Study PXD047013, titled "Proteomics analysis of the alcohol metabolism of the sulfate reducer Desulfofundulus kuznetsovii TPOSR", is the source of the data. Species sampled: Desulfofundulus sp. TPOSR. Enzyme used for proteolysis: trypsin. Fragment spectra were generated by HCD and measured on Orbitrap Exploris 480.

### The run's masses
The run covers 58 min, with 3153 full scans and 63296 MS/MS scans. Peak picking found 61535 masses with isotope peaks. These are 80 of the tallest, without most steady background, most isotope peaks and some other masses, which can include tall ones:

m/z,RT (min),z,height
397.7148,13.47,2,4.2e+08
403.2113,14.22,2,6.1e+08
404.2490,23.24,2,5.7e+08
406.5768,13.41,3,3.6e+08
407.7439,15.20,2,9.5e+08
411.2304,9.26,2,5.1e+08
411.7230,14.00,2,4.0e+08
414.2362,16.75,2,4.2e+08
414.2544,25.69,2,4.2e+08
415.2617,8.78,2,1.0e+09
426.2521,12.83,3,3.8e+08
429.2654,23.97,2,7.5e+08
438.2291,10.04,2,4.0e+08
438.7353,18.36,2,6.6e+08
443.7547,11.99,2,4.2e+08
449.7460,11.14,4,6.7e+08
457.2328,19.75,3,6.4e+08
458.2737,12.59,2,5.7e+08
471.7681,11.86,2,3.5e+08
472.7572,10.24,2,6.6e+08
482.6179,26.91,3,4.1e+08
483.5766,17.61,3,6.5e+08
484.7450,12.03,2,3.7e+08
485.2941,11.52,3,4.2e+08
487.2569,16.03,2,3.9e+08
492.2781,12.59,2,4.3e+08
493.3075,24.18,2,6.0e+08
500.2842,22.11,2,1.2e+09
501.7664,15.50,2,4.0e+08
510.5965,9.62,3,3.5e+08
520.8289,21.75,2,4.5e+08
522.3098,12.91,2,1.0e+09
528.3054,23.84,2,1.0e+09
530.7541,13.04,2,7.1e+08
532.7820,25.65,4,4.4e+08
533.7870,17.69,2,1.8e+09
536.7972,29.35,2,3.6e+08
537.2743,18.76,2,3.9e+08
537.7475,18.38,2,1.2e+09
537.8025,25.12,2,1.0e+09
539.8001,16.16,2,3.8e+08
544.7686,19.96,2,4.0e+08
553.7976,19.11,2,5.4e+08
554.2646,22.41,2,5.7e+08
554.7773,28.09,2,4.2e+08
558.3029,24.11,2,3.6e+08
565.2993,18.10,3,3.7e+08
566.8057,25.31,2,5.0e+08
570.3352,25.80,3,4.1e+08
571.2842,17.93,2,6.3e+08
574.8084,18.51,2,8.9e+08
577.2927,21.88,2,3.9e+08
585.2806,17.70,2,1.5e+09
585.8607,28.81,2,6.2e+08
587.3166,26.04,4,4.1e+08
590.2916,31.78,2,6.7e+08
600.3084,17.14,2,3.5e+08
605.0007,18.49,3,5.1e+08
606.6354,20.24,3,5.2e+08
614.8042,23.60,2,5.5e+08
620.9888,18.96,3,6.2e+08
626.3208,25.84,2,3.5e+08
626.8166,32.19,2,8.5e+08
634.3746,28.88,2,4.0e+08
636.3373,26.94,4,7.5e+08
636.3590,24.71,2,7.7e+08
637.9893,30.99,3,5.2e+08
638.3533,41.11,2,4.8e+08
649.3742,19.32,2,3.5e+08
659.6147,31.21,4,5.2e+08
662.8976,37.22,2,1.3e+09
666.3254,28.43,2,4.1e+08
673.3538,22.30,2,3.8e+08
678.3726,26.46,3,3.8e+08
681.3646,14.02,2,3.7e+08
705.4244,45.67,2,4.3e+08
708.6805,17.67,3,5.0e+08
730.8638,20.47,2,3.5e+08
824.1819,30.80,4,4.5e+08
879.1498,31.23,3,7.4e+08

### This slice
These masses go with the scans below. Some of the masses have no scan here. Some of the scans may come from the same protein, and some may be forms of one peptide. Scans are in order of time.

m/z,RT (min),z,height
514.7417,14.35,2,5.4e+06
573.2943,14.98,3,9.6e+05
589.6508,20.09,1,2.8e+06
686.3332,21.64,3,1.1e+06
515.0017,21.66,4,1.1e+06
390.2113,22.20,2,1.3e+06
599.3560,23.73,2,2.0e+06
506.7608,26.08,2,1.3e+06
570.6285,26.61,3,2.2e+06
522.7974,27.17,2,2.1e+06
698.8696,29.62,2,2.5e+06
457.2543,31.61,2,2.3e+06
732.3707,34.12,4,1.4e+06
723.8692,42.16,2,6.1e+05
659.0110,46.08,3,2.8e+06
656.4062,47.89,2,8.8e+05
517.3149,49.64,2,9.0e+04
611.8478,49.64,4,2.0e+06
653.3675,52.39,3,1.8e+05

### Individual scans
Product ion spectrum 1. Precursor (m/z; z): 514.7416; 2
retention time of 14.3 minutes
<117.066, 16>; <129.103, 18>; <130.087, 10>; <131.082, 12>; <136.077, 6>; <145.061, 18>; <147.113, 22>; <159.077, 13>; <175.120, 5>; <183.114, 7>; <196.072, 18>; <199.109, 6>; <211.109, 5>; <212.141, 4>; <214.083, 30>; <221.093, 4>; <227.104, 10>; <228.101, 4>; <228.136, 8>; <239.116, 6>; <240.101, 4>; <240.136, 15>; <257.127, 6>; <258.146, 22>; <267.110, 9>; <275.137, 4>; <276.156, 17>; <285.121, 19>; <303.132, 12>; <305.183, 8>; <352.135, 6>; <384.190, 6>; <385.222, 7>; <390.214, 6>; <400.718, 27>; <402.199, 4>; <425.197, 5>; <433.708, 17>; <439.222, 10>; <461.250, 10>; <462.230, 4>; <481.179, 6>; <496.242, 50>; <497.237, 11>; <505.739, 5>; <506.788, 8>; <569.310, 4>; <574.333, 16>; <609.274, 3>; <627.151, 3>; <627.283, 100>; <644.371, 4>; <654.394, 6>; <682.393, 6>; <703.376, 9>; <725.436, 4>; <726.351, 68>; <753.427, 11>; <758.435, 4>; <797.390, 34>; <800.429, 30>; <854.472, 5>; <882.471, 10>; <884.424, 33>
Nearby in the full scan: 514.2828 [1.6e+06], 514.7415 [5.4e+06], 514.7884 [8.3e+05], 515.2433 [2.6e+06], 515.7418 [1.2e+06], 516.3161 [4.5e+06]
Peptide call: GSSAVMGYEK - very strong
Protein: Chemotaxis protein CheA (SAMN02745219_02756, A0A1M6K131, Desulfofundulus thermosubterraneus)
Matched peaks: y5 at 627.283, y6 at 726.351, y4 at 496.242, y7 at 797.390, y8 at 884.424, b3-H2O at 214.083, y1 at 147.113, y2-H2O at 258.146, b4-H2O at 285.121, y1-H2O at 129.103, b2 at 145.061, y8-H2O++ at 433.708, y2 at 276.156, a2 at 117.066, int(SA) at 159.077, b4 at 303.132, int(SA-CO) at 131.082, y1-NH3 at 130.087, y3 at 439.222, int(MGYE) at 481.179, int(MGY) at 352.135, imm(Y) at 136.077, b5-H2O at 384.190, precursor-H2O++ at 505.739, a4 at 275.137, b5 at 402.199, int(GY) at 221.093, y5-H2O at 609.274

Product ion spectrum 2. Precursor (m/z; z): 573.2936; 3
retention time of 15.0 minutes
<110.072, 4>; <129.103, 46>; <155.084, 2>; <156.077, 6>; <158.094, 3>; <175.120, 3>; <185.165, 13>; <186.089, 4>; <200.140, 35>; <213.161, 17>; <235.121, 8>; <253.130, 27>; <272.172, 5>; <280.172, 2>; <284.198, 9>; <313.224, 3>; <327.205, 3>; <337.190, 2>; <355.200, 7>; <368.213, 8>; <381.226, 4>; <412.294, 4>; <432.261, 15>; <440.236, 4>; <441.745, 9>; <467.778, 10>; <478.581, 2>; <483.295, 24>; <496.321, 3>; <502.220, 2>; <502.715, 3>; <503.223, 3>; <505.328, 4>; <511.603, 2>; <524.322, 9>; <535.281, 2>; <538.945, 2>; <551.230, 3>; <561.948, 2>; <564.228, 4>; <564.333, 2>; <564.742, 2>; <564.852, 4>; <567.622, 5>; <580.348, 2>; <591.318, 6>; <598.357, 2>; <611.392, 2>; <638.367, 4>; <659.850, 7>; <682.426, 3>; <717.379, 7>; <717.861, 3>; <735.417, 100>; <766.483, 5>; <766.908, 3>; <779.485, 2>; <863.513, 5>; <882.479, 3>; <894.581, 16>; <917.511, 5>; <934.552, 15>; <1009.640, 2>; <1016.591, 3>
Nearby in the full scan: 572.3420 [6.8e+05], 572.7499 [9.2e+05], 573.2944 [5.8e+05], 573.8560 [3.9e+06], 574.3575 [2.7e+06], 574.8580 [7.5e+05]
Peptide call: NAVDHGIEPPEERVR - strong
Protein: Chemotaxis protein CheA (SAMN02745219_02756, A0A1M6K131, Desulfofundulus thermosubterraneus)
Matched peaks: y7++ at 441.745, y11++ at 659.850, y10++ at 591.318, precursor-NH3+++ at 567.622, imm(H) at 110.072, b2 at 186.089, y13++ at 766.908, a2 at 158.094, y1 at 175.120, y7 at 882.479, y12+++ at 478.581, y4++ at 280.172, y14+++ at 535.281, y13+++ at 511.603

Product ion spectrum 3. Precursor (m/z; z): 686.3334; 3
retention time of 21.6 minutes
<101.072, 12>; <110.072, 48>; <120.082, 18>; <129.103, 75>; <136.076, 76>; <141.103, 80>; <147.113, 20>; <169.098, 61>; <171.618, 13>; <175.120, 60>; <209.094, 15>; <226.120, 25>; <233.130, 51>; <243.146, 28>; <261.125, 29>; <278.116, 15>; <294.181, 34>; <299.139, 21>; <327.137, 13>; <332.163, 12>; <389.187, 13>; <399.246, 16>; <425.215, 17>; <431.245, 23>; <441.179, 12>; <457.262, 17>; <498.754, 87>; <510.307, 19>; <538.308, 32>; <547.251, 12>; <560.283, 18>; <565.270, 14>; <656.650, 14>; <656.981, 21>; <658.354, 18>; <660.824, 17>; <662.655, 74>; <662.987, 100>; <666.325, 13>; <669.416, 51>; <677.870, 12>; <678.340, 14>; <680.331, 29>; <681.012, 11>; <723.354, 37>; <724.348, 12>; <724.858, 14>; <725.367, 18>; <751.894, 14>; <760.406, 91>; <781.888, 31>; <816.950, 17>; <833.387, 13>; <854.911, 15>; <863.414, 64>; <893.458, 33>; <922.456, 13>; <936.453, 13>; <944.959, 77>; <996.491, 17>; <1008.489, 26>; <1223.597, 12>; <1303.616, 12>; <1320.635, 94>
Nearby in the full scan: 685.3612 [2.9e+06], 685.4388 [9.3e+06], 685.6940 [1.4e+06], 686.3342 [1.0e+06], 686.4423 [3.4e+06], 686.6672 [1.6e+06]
Peptide call: APYYNKPSQDGLYEHFK - very strong
Protein: 4-hydroxy-tetrahydrodipicolinate synthase (dapA, A0A1M6B6J5, Desulfofundulus thermosubterraneus)
Matched peaks: y16+++ iso1 at 662.987, y11 at 1320.635, a2 at 141.103, y15++ at 944.959, imm(Y) at 136.076, y1-H2O at 129.103, y16+++ at 662.655, y14++ at 863.414, b2 at 169.098, int(PY-CO) at 233.130, imm(H) at 110.072, y5 at 723.354, y2 at 294.181, y7 at 893.458, y13++ at 781.888, int(PY) at 261.125, precursor-H2O+++ at 680.331, int(NK) at 243.146, y8 at 1008.489, y3 at 431.245, int(YY-CO) at 299.139, y1 at 147.113, y4 at 560.283, imm(F) at 120.082, y11++ at 660.824, y14-NH3++ at 854.911, int(YN) at 278.116, y12++ at 724.858, int(PYYNK) at 666.325, int(YY) at 327.137, y15-NH3++ at 936.453, imm(Q) at 101.072, y10 at 1223.597, int(YYN) at 441.179, b3 at 332.163, y11-NH3 at 1303.616

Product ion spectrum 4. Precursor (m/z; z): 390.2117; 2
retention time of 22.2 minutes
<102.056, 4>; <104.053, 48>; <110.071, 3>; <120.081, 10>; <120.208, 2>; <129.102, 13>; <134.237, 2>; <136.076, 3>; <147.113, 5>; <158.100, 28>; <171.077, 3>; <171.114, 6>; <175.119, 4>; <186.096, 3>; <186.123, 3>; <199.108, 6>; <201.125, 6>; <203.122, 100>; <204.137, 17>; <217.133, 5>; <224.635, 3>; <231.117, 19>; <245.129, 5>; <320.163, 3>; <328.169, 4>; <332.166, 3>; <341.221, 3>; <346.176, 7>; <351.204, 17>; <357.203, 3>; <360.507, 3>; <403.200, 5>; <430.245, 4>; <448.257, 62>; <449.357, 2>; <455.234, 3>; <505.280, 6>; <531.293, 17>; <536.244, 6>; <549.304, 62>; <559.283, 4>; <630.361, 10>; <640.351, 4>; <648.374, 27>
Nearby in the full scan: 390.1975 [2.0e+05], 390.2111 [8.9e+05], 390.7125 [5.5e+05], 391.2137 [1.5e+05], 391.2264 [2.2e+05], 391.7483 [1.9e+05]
Peptide call: MVTPFGK - very strong
Protein: 4-hydroxy-tetrahydrodipicolinate synthase (dapA, A0A1M6B6J5, Desulfofundulus thermosubterraneus)
Matched peaks: a2 at 203.122, y5 at 549.304, y4 at 448.257, imm(M) at 104.053, y6 at 648.374, b2 at 231.117, y5-H2O at 531.293, y3 at 351.204, y2 at 204.137, y1-H2O at 129.102, imm(F) at 120.081, y6-H2O at 630.361, int(TPF) at 346.176, int(TP-CO) at 171.114, int(VT) at 201.125, int(TP) at 199.108, y1 at 147.113, int(TPFG) at 403.200, int(PF) at 245.129, int(PF-CO) at 217.133, int(TPF-H2O) at 328.169, y4-H2O at 430.245, y2-H2O at 186.123, b3 at 332.166, y4++ at 224.635

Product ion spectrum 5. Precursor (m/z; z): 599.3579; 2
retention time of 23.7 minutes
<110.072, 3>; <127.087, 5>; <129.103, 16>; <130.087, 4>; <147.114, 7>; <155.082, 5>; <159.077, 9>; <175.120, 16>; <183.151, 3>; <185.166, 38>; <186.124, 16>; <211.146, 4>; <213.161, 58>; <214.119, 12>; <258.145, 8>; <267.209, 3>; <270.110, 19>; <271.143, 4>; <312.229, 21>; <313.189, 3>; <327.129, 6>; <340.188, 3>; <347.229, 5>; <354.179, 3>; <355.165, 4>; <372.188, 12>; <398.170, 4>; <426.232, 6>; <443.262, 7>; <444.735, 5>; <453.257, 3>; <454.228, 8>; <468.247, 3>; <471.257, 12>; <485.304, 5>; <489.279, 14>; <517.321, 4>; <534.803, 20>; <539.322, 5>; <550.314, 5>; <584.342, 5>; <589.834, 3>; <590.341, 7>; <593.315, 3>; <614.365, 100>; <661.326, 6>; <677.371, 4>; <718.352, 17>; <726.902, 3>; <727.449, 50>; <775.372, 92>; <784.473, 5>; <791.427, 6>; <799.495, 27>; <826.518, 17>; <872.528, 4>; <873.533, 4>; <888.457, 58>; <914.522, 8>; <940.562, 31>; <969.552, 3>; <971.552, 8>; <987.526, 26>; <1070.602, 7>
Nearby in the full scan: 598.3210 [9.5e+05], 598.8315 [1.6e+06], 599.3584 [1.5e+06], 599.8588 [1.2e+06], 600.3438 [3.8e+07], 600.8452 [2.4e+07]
Peptide call: TGVNVLPATVAR - strong
Protein: 4-hydroxy-tetrahydrodipicolinate synthase (dapA, A0A1M6B6J5, Desulfofundulus thermosubterraneus)
Matched peaks: y6 at 614.365, y7 at 727.449, y9 at 940.562, y8 at 826.518, y1 at 175.120, b4 at 372.188, b5 at 471.257, b2 at 159.077, b5-NH3 at 454.228, b3 at 258.145, a5 at 443.262, b6 at 584.342, b4-NH3 at 355.165, int(GVN) at 271.143, b4-H2O at 354.179, int(VNV) at 313.189
Probable second peptide in the scan: VLVIGGGDGGSIR (2+), giving b2 at 213.161, b3 at 312.229, y5 at 489.279, y7 at 661.326, y8 at 718.352, y9 at 775.372, y10 at 888.457, y11 at 987.526

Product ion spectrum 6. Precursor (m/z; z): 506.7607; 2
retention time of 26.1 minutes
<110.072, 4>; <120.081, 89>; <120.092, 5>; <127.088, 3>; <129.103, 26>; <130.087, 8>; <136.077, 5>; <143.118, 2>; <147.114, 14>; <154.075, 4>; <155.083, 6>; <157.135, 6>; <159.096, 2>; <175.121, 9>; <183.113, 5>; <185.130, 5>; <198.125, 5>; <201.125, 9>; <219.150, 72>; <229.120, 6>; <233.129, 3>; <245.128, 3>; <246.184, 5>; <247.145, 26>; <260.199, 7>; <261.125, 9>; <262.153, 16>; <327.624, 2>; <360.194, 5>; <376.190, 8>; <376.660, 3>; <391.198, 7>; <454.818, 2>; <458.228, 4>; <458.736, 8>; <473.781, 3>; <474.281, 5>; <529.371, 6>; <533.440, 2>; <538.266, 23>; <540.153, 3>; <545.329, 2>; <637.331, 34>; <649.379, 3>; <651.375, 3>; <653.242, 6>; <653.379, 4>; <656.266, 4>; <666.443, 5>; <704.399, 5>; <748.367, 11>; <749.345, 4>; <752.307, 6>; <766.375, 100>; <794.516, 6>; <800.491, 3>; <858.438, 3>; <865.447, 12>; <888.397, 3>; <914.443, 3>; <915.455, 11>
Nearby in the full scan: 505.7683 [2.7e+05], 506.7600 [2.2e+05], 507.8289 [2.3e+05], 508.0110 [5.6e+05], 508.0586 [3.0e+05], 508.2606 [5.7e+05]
Peptide call: FVEVFESR - very strong
Protein: Chemotaxis protein CheA (SAMN02745219_02756, A0A1M6K131, Desulfofundulus thermosubterraneus)
Matched peaks: y6 at 766.375, imm(F) at 120.081, a2 at 219.150, y5 at 637.331, b2 at 247.145, y4 at 538.266, y2 at 262.153, y7 at 865.447, y6-H2O at 748.367, y1 at 175.121, y4-NH3++ at 261.125, int(VE-CO) at 201.125, b3 at 376.190, y3 at 391.198, int(VE) at 229.120, y6-NH3 at 749.345, y2-NH3 at 245.128

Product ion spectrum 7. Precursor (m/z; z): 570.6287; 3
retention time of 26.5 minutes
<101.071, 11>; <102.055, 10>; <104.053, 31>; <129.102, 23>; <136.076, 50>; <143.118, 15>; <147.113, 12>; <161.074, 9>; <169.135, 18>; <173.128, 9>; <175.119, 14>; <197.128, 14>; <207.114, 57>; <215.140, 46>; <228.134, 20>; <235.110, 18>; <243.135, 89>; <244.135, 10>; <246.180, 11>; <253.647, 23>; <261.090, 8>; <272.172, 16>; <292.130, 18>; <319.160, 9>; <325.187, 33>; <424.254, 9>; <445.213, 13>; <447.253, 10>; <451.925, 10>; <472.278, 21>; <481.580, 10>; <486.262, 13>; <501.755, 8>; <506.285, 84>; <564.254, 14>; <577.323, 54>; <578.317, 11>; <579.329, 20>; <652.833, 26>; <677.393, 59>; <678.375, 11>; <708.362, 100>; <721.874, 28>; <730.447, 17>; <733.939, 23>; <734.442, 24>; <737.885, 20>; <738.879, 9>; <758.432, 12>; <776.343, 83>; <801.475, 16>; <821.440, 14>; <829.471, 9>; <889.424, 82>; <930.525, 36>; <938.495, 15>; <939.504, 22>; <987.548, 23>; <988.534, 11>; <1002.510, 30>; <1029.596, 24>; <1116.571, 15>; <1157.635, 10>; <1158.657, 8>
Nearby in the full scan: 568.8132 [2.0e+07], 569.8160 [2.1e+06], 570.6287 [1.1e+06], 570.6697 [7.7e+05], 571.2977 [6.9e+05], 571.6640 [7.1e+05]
Peptide call: FREMPDLIMAPHPR - very strong
Protein: Capsule polysaccharide biosynthesis protein (SAMN02745219_01865, A0A1M6GZQ5, Desulfofundulus thermosubterraneus)
Matched peaks: y6 at 708.362, y4 at 506.285, b6 at 776.343, b7 at 889.424, y5 at 577.323, imm(M) at 104.053, b8 at 1002.510, y4++ at 253.647, y2 at 272.172, y7 at 821.440, b4 at 564.254, y1 at 175.119, b7++ at 445.213, imm(E) at 102.055, b8++ at 501.755

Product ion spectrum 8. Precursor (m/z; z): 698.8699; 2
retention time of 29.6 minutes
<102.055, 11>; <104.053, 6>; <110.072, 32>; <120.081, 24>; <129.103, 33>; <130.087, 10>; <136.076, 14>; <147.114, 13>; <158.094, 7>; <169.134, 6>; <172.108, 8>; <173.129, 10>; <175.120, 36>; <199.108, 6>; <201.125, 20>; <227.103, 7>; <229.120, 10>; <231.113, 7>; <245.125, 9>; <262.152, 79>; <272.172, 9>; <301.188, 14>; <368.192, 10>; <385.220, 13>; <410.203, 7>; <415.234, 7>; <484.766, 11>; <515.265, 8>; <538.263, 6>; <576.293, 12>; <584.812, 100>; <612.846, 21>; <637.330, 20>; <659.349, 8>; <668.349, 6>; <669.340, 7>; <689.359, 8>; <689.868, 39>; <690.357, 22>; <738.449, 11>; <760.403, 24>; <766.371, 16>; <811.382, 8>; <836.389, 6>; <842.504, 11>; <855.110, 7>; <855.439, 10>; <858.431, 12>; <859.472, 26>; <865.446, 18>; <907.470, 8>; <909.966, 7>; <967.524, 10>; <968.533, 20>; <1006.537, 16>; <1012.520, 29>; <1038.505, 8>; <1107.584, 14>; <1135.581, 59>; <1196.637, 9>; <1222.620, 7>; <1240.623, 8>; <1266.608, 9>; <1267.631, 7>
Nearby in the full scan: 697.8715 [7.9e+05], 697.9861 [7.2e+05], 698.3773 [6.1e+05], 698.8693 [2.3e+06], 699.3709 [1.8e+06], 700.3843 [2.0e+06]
Compared with scan 6, the neutral mass is about 384.22 Da heavier. Recurring here: that scan's y1, y2, y4, y5, y6 and y7. Moved by the same mass: that scan's b3 to 760.403 (b6 here).
Peptide call: LDRFVEVFESR - very strong
Protein: Chemotaxis protein CheA (SAMN02745219_02756, A0A1M6K131, Desulfofundulus thermosubterraneus)
Matched peaks: y9++ at 584.812, y2 at 262.152, b9 at 1135.581, precursor-H2O++ at 689.868, y1 at 175.120, y8 at 1012.520, b7 at 859.472, imm(F) at 120.081, b6 at 760.403, precursor-NH3++ at 690.357, y5 at 637.330, a2 at 201.125, y7 at 865.446, b8 at 1006.537, y6 at 766.371, a9 at 1107.584, b3 at 385.220, y9-NH3++ at 576.293, imm(E) at 102.055, b2 at 229.120, b3-NH3 at 368.192, y10-NH3 at 1266.608, y2-NH3 at 245.125, b4-NH3 at 515.265, b10 at 1222.620, y1-NH3 at 158.094, y4 at 538.263

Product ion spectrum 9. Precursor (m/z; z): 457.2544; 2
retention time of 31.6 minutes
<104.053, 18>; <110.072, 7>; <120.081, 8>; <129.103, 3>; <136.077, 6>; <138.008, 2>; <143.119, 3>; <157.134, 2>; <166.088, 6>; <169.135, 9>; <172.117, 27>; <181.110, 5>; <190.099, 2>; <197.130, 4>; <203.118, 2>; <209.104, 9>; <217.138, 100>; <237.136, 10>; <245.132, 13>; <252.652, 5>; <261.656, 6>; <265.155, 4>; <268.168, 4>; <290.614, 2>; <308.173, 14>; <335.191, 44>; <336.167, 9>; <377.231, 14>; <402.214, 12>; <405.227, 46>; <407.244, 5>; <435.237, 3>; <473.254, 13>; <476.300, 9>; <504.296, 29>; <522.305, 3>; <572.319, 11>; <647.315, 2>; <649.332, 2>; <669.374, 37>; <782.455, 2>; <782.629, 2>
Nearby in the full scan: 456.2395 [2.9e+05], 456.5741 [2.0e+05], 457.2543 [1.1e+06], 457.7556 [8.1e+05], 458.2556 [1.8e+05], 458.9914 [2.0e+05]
Peptide call: MLPVAHVF - very strong
Protein: Chemotaxis protein CheA (SAMN02745219_02756, A0A1M6K131, Desulfofundulus thermosubterraneus)
Matched peaks: a2 at 217.138, int(PVAH) at 405.227, y6++ at 335.191, y6 at 669.374, int(PVAHV) at 504.296, imm(M) at 104.053, int(VAH) at 308.173, b2 at 245.132, y4 at 473.254, y3 at 402.214, y5 at 572.319, int(HV) at 237.136, int(AH) at 209.104, int(PV-CO) at 169.135, imm(F) at 120.081, imm(H) at 110.072, y1 at 166.088, int(VAHV) at 407.244, int(AH-CO) at 181.110, y2 at 265.155, int(PVA) at 268.168, int(PV) at 197.130, y7 at 782.455

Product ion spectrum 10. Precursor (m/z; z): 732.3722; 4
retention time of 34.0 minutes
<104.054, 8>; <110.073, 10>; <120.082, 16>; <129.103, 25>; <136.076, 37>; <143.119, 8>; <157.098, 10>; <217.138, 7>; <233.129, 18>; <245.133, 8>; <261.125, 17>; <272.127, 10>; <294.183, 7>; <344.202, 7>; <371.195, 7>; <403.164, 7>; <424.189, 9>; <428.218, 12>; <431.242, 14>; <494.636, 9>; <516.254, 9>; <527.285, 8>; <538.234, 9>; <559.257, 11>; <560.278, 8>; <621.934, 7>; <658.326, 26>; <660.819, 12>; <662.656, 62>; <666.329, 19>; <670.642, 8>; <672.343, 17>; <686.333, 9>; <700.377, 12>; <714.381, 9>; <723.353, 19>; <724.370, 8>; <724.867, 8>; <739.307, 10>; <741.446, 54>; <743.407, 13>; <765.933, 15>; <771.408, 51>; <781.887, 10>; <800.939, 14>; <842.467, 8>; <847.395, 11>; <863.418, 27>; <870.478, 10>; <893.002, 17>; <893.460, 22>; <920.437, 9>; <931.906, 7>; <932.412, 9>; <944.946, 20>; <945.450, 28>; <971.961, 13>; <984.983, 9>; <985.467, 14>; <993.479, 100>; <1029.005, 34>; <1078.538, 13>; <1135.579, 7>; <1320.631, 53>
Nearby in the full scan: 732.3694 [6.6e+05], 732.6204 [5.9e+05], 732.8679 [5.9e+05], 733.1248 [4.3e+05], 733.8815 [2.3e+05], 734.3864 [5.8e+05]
Against scan 3, this peptide measures about 869.48 Da heavier. Recurring here: that scan's y7, y11, y11++, y12++, y13++, y14++, y15++ and y16+++.
Peptide call: VGVDGVMLVAPYYNKPSQDGLYEHFK - very strong
Protein: 4-hydroxy-tetrahydrodipicolinate synthase (dapA, A0A1M6B6J5, Desulfofundulus thermosubterraneus)
Matched peaks: y16++ at 993.479, y16+++ at 662.656, y11 at 1320.631, b8 at 771.408, imm(Y) at 136.076, y17++ at 1029.005, y15++ iso1 at 945.450, y14++ at 863.418, b7 at 658.326, a2 at 129.103, y7 at 893.460, y15++ at 944.946, int(PYYNK) at 666.329, y5 at 723.353, int(PY-CO) at 233.129, int(PY) at 261.125, imm(F) at 120.082, y3 at 431.242, y18++ at 1078.538, y11++ at 660.819, b5 at 428.218, b9 at 870.478, int(GVD) at 272.127, b2 at 157.098, imm(H) at 110.073, y13++ at 781.887, int(PYY) at 424.189, y17+++ at 686.333, int(PYYN) at 538.234, y12++ at 724.867, b6 at 527.285, int(ML) at 245.133, imm(M) at 104.054, y2 at 294.183, int(VML) at 344.202, int(ML-CO) at 217.138, int(DGVM) at 403.164, b4 at 371.195

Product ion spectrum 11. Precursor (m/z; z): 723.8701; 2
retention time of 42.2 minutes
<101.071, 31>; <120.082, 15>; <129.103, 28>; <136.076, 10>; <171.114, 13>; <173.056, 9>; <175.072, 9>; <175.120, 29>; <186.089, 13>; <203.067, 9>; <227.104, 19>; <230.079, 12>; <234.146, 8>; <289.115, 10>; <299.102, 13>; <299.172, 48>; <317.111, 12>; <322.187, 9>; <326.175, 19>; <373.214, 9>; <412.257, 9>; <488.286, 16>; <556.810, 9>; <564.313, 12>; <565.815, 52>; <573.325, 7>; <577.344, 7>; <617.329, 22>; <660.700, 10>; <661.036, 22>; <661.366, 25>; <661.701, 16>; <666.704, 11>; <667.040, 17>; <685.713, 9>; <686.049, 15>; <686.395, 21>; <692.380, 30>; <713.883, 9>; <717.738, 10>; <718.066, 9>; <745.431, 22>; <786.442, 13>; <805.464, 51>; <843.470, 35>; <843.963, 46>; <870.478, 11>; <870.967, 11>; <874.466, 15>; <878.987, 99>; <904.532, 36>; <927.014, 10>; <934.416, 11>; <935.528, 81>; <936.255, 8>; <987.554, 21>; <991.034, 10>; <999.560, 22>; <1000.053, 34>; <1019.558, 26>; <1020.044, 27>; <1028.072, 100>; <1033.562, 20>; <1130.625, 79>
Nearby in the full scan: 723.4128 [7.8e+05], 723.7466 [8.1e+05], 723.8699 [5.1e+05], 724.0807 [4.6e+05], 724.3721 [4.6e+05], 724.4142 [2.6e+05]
Peptide call: DGGSPEVIQEIFR - very strong
Protein: a variant or close relative of Chemotaxis protein CheA (SAMN02745219_02756, A0A1M6K131, Desulfofundulus thermosubterraneus)
Matched peaks: y9 at 1130.625, y9++ at 565.815, y6 at 805.464, y7 at 904.532, imm(Q) at 101.071, y5 at 692.380, y1 at 175.120, y8 at 1033.562, int(PEV) at 326.175, imm(F) at 120.082, b4-H2O at 299.102, b3 at 230.079, y4 at 564.313, b4 at 317.111, a4 at 289.115, b2 at 173.056, y2 at 322.187, y9-H2O++ at 556.810
Probable second peptide in the scan: IGQLANSIREVLEKELAER (3+), giving b2 at 171.114, b3 at 299.172, b4 at 412.257, y4 at 488.286, y5 at 617.329, y7 at 874.466, y8 at 987.554

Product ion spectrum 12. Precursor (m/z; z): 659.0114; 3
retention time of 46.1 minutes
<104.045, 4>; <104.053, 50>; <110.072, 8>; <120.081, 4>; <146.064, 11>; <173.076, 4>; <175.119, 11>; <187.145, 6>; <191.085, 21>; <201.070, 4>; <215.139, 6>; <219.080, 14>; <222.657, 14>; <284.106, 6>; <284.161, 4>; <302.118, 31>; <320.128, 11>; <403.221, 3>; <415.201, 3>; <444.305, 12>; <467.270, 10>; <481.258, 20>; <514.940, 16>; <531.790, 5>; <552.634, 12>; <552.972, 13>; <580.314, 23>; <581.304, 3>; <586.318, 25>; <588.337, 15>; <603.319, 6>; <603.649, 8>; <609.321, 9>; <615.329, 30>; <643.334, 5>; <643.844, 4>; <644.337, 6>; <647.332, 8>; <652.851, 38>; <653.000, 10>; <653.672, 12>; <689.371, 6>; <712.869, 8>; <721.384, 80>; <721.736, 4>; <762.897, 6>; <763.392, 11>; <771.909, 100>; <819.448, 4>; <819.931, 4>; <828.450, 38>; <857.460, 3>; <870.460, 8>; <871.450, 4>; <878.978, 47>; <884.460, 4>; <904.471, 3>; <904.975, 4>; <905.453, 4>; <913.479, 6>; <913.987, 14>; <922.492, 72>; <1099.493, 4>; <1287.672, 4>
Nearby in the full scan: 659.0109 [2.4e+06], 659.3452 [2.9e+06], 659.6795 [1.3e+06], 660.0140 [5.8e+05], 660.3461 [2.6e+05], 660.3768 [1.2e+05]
Peptide call: MSTLTHEIENLFDRLR - very strong
Protein: Chemotaxis protein CheA (SAMN02745219_02756, A0A1M6K131, Desulfofundulus thermosubterraneus)
Matched peaks: y12++ at 771.909, y11++ at 721.384, y15++ at 922.492, imm(M) at 104.053, y14++ at 878.978, y10++ at 652.851, y13++ at 828.450, b3-H2O at 302.118, y15+++ at 615.329, y14+++ at 586.318, a2 at 191.085, y9++ at 588.337, y15-NH3++ at 913.987, y3++ at 222.657, b2 at 219.080, y13+++ iso1 at 552.972, y3 at 444.305, y13+++ at 552.634, y1 at 175.119, y12-NH3++ at 763.392, b3 at 320.128, y7++ at 467.270, precursor-H2O+++ at 653.000, y14-NH3++ at 870.460, y11-NH3++ at 712.869, imm(H) at 110.072, int(TL-CO) at 187.145, y15-H2O++ at 913.479, y10-NH3++ at 644.337, int(TL) at 215.139, y12-H2O++ at 762.897, y5-NH3 at 689.371, y8++ at 531.790, y13-NH3++ at 819.931, y10-H2O++ at 643.844, y10-NH3 at 1287.672, y13-H2O++ at 819.448, b2-H2O at 201.070, imm(F) at 120.081, int(STLT) at 403.221, b4-H2O at 415.201

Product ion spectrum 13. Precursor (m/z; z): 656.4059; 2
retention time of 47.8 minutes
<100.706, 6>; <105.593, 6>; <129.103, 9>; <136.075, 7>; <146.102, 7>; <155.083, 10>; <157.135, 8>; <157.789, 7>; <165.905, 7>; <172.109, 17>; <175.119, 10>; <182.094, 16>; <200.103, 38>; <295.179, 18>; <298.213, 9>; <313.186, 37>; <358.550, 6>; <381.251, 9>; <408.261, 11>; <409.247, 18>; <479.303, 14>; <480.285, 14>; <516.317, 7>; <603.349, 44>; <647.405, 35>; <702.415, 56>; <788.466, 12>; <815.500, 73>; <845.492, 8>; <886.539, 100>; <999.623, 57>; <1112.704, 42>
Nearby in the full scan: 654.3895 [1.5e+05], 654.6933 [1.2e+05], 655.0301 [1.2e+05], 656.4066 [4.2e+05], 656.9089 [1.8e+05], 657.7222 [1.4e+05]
Peptide call: QALLALVSVLER - very strong
Protein: Capsule polysaccharide biosynthesis protein (SAMN02745219_01865, A0A1M6GZQ5, Desulfofundulus thermosubterraneus)
Matched peaks: y8 at 886.539, y7 at 815.500, y9 at 999.623, y6 at 702.415, y5 at 603.349, y10 at 1112.704, b2 at 200.103, b3 at 313.186, precursor-H2O++ at 647.405, b3-H2O at 295.179, b4-NH3 at 409.247, a2 at 172.109, b2-H2O at 182.094, b5-H2O at 479.303, b5-NH3 at 480.285, y7++ at 408.261, y1 at 175.119, int(ALL) at 298.213, y4 at 516.317

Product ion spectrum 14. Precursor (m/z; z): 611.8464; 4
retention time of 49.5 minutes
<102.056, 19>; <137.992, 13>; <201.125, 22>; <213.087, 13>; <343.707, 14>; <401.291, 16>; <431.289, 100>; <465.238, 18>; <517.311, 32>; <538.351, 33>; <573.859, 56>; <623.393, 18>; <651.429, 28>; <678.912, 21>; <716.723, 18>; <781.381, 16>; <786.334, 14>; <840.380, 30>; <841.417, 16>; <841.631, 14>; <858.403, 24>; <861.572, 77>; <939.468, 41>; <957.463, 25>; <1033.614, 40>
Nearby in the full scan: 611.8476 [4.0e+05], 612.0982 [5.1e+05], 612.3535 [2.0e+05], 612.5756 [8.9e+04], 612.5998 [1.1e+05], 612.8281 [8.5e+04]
Peptide call: ETELDRNVIEVIGDPLIHLLR - strong
Protein: Chemotaxis protein CheA (SAMN02745219_02756, A0A1M6K131, Desulfofundulus thermosubterraneus)
Matched peaks: y7++ at 431.289, y7 at 861.572, y10++ at 573.859, b8-H2O at 939.468, y9 at 1033.614, y4 at 538.351, y9++ at 517.311, b7-H2O at 840.380, y5 at 651.429, b8 at 957.463, b7 at 858.403, y12-H2O++ at 678.912, a1 at 102.056, y11++ at 623.393, y3 at 401.291, b2-H2O at 213.087

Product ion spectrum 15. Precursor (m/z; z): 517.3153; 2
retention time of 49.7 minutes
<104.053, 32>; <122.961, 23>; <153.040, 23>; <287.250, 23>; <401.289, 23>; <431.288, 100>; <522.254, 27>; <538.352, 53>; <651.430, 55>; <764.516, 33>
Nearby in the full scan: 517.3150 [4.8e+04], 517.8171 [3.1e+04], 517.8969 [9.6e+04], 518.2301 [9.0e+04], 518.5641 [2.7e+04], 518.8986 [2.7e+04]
Relative to scan 14, the neutral mass is about 1410.74 Da lighter. The two peak together, so the shorter may have broken off the longer in the ion source. Recurring here: scan 14's y3, y4, y5 and y7++.
Peptide call: GDPLIHLLR - very strong
Protein: Chemotaxis protein CheA (SAMN02745219_02756, A0A1M6K131, Desulfofundulus thermosubterraneus)
Matched peaks: y7++ at 431.288, y5 at 651.430, y4 at 538.352, y6 at 764.516, y3 at 401.289

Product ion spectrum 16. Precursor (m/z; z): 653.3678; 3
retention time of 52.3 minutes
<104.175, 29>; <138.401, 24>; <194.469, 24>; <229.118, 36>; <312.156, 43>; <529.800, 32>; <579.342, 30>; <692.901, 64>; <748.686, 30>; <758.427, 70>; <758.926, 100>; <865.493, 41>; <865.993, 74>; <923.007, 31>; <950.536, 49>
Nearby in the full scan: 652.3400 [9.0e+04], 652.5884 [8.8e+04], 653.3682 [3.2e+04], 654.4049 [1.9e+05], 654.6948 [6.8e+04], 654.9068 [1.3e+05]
Peptide call: LDTLMNLVGELVIDRTR - strong
Protein: Chemotaxis protein CheA (SAMN02745219_02756, A0A1M6K131, Desulfofundulus thermosubterraneus)
Matched peaks: y13++ iso1 at 758.926, y15++ iso1 at 865.993, y13++ at 758.427, y12++ at 692.901, b3-H2O at 312.156, y15++ at 865.493, b2 at 229.118, y9++ at 529.800, y16++ at 923.007, y10++ at 579.342

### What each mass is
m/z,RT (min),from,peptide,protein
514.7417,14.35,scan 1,GSSAVMGYEK,Chemotaxis protein CheA (A0A1M6K131)
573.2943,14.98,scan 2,NAVDHGIEPPEERVR,Chemotaxis protein CheA (A0A1M6K131)
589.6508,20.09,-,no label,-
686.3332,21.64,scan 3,APYYNKPSQDGLYEHFK,dapA
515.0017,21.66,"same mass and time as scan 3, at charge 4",APYYNKPSQDGLYEHFK,dapA
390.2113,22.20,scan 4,MVTPFGK,dapA
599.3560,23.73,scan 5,TGVNVLPATVAR,dapA
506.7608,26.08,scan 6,FVEVFESR,Chemotaxis protein CheA (A0A1M6K131)
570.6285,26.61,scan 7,FREMPDLIMAPHPR,Capsule polysaccharide biosynthesis protein (A0A1M6GZQ5)
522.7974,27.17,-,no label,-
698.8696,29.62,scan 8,LDRFVEVFESR,Chemotaxis protein CheA (A0A1M6K131)
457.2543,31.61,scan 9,MLPVAHVF,Chemotaxis protein CheA (A0A1M6K131)
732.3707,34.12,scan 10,VGVDGVMLVAPYYNKPSQDGLYEHFK,dapA
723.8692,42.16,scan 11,DGGSPEVIQEIFR,a variant or close relative of Chemotaxis protein CheA (A0A1M6K131)
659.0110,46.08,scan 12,MSTLTHEIENLFDRLR,Chemotaxis protein CheA (A0A1M6K131)
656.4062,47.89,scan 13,QALLALVSVLER,Capsule polysaccharide biosynthesis protein (A0A1M6GZQ5)
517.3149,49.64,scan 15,GDPLIHLLR,Chemotaxis protein CheA (A0A1M6K131)
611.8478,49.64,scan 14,ETELDRNVIEVIGDPLIHLLR,Chemotaxis protein CheA (A0A1M6K131)
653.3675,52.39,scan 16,LDTLMNLVGELVIDRTR,Chemotaxis protein CheA (A0A1M6K131)

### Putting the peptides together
- Scans 1, 2, 6, 8, 9, 11, 12, 14, 15 and 16: 10 peptides of Chemotaxis protein CheA (SAMN02745219_02756, A0A1M6K131, Desulfofundulus thermosubterraneus) or of its close relatives.
- Scans 3, 4, 5 and 10: 4 peptides of 4-hydroxy-tetrahydrodipicolinate synthase (dapA, A0A1M6B6J5, Desulfofundulus thermosubterraneus). These scans cover residues 12-18, 98-123 and 142-153 of its 294 residues.
- Scans 7 and 13: 2 peptides of Capsule polysaccharide biosynthesis protein (SAMN02745219_01865, A0A1M6GZQ5, Desulfofundulus thermosubterraneus). These scans cover residues 20-33 and 92-103 of its 228 residues.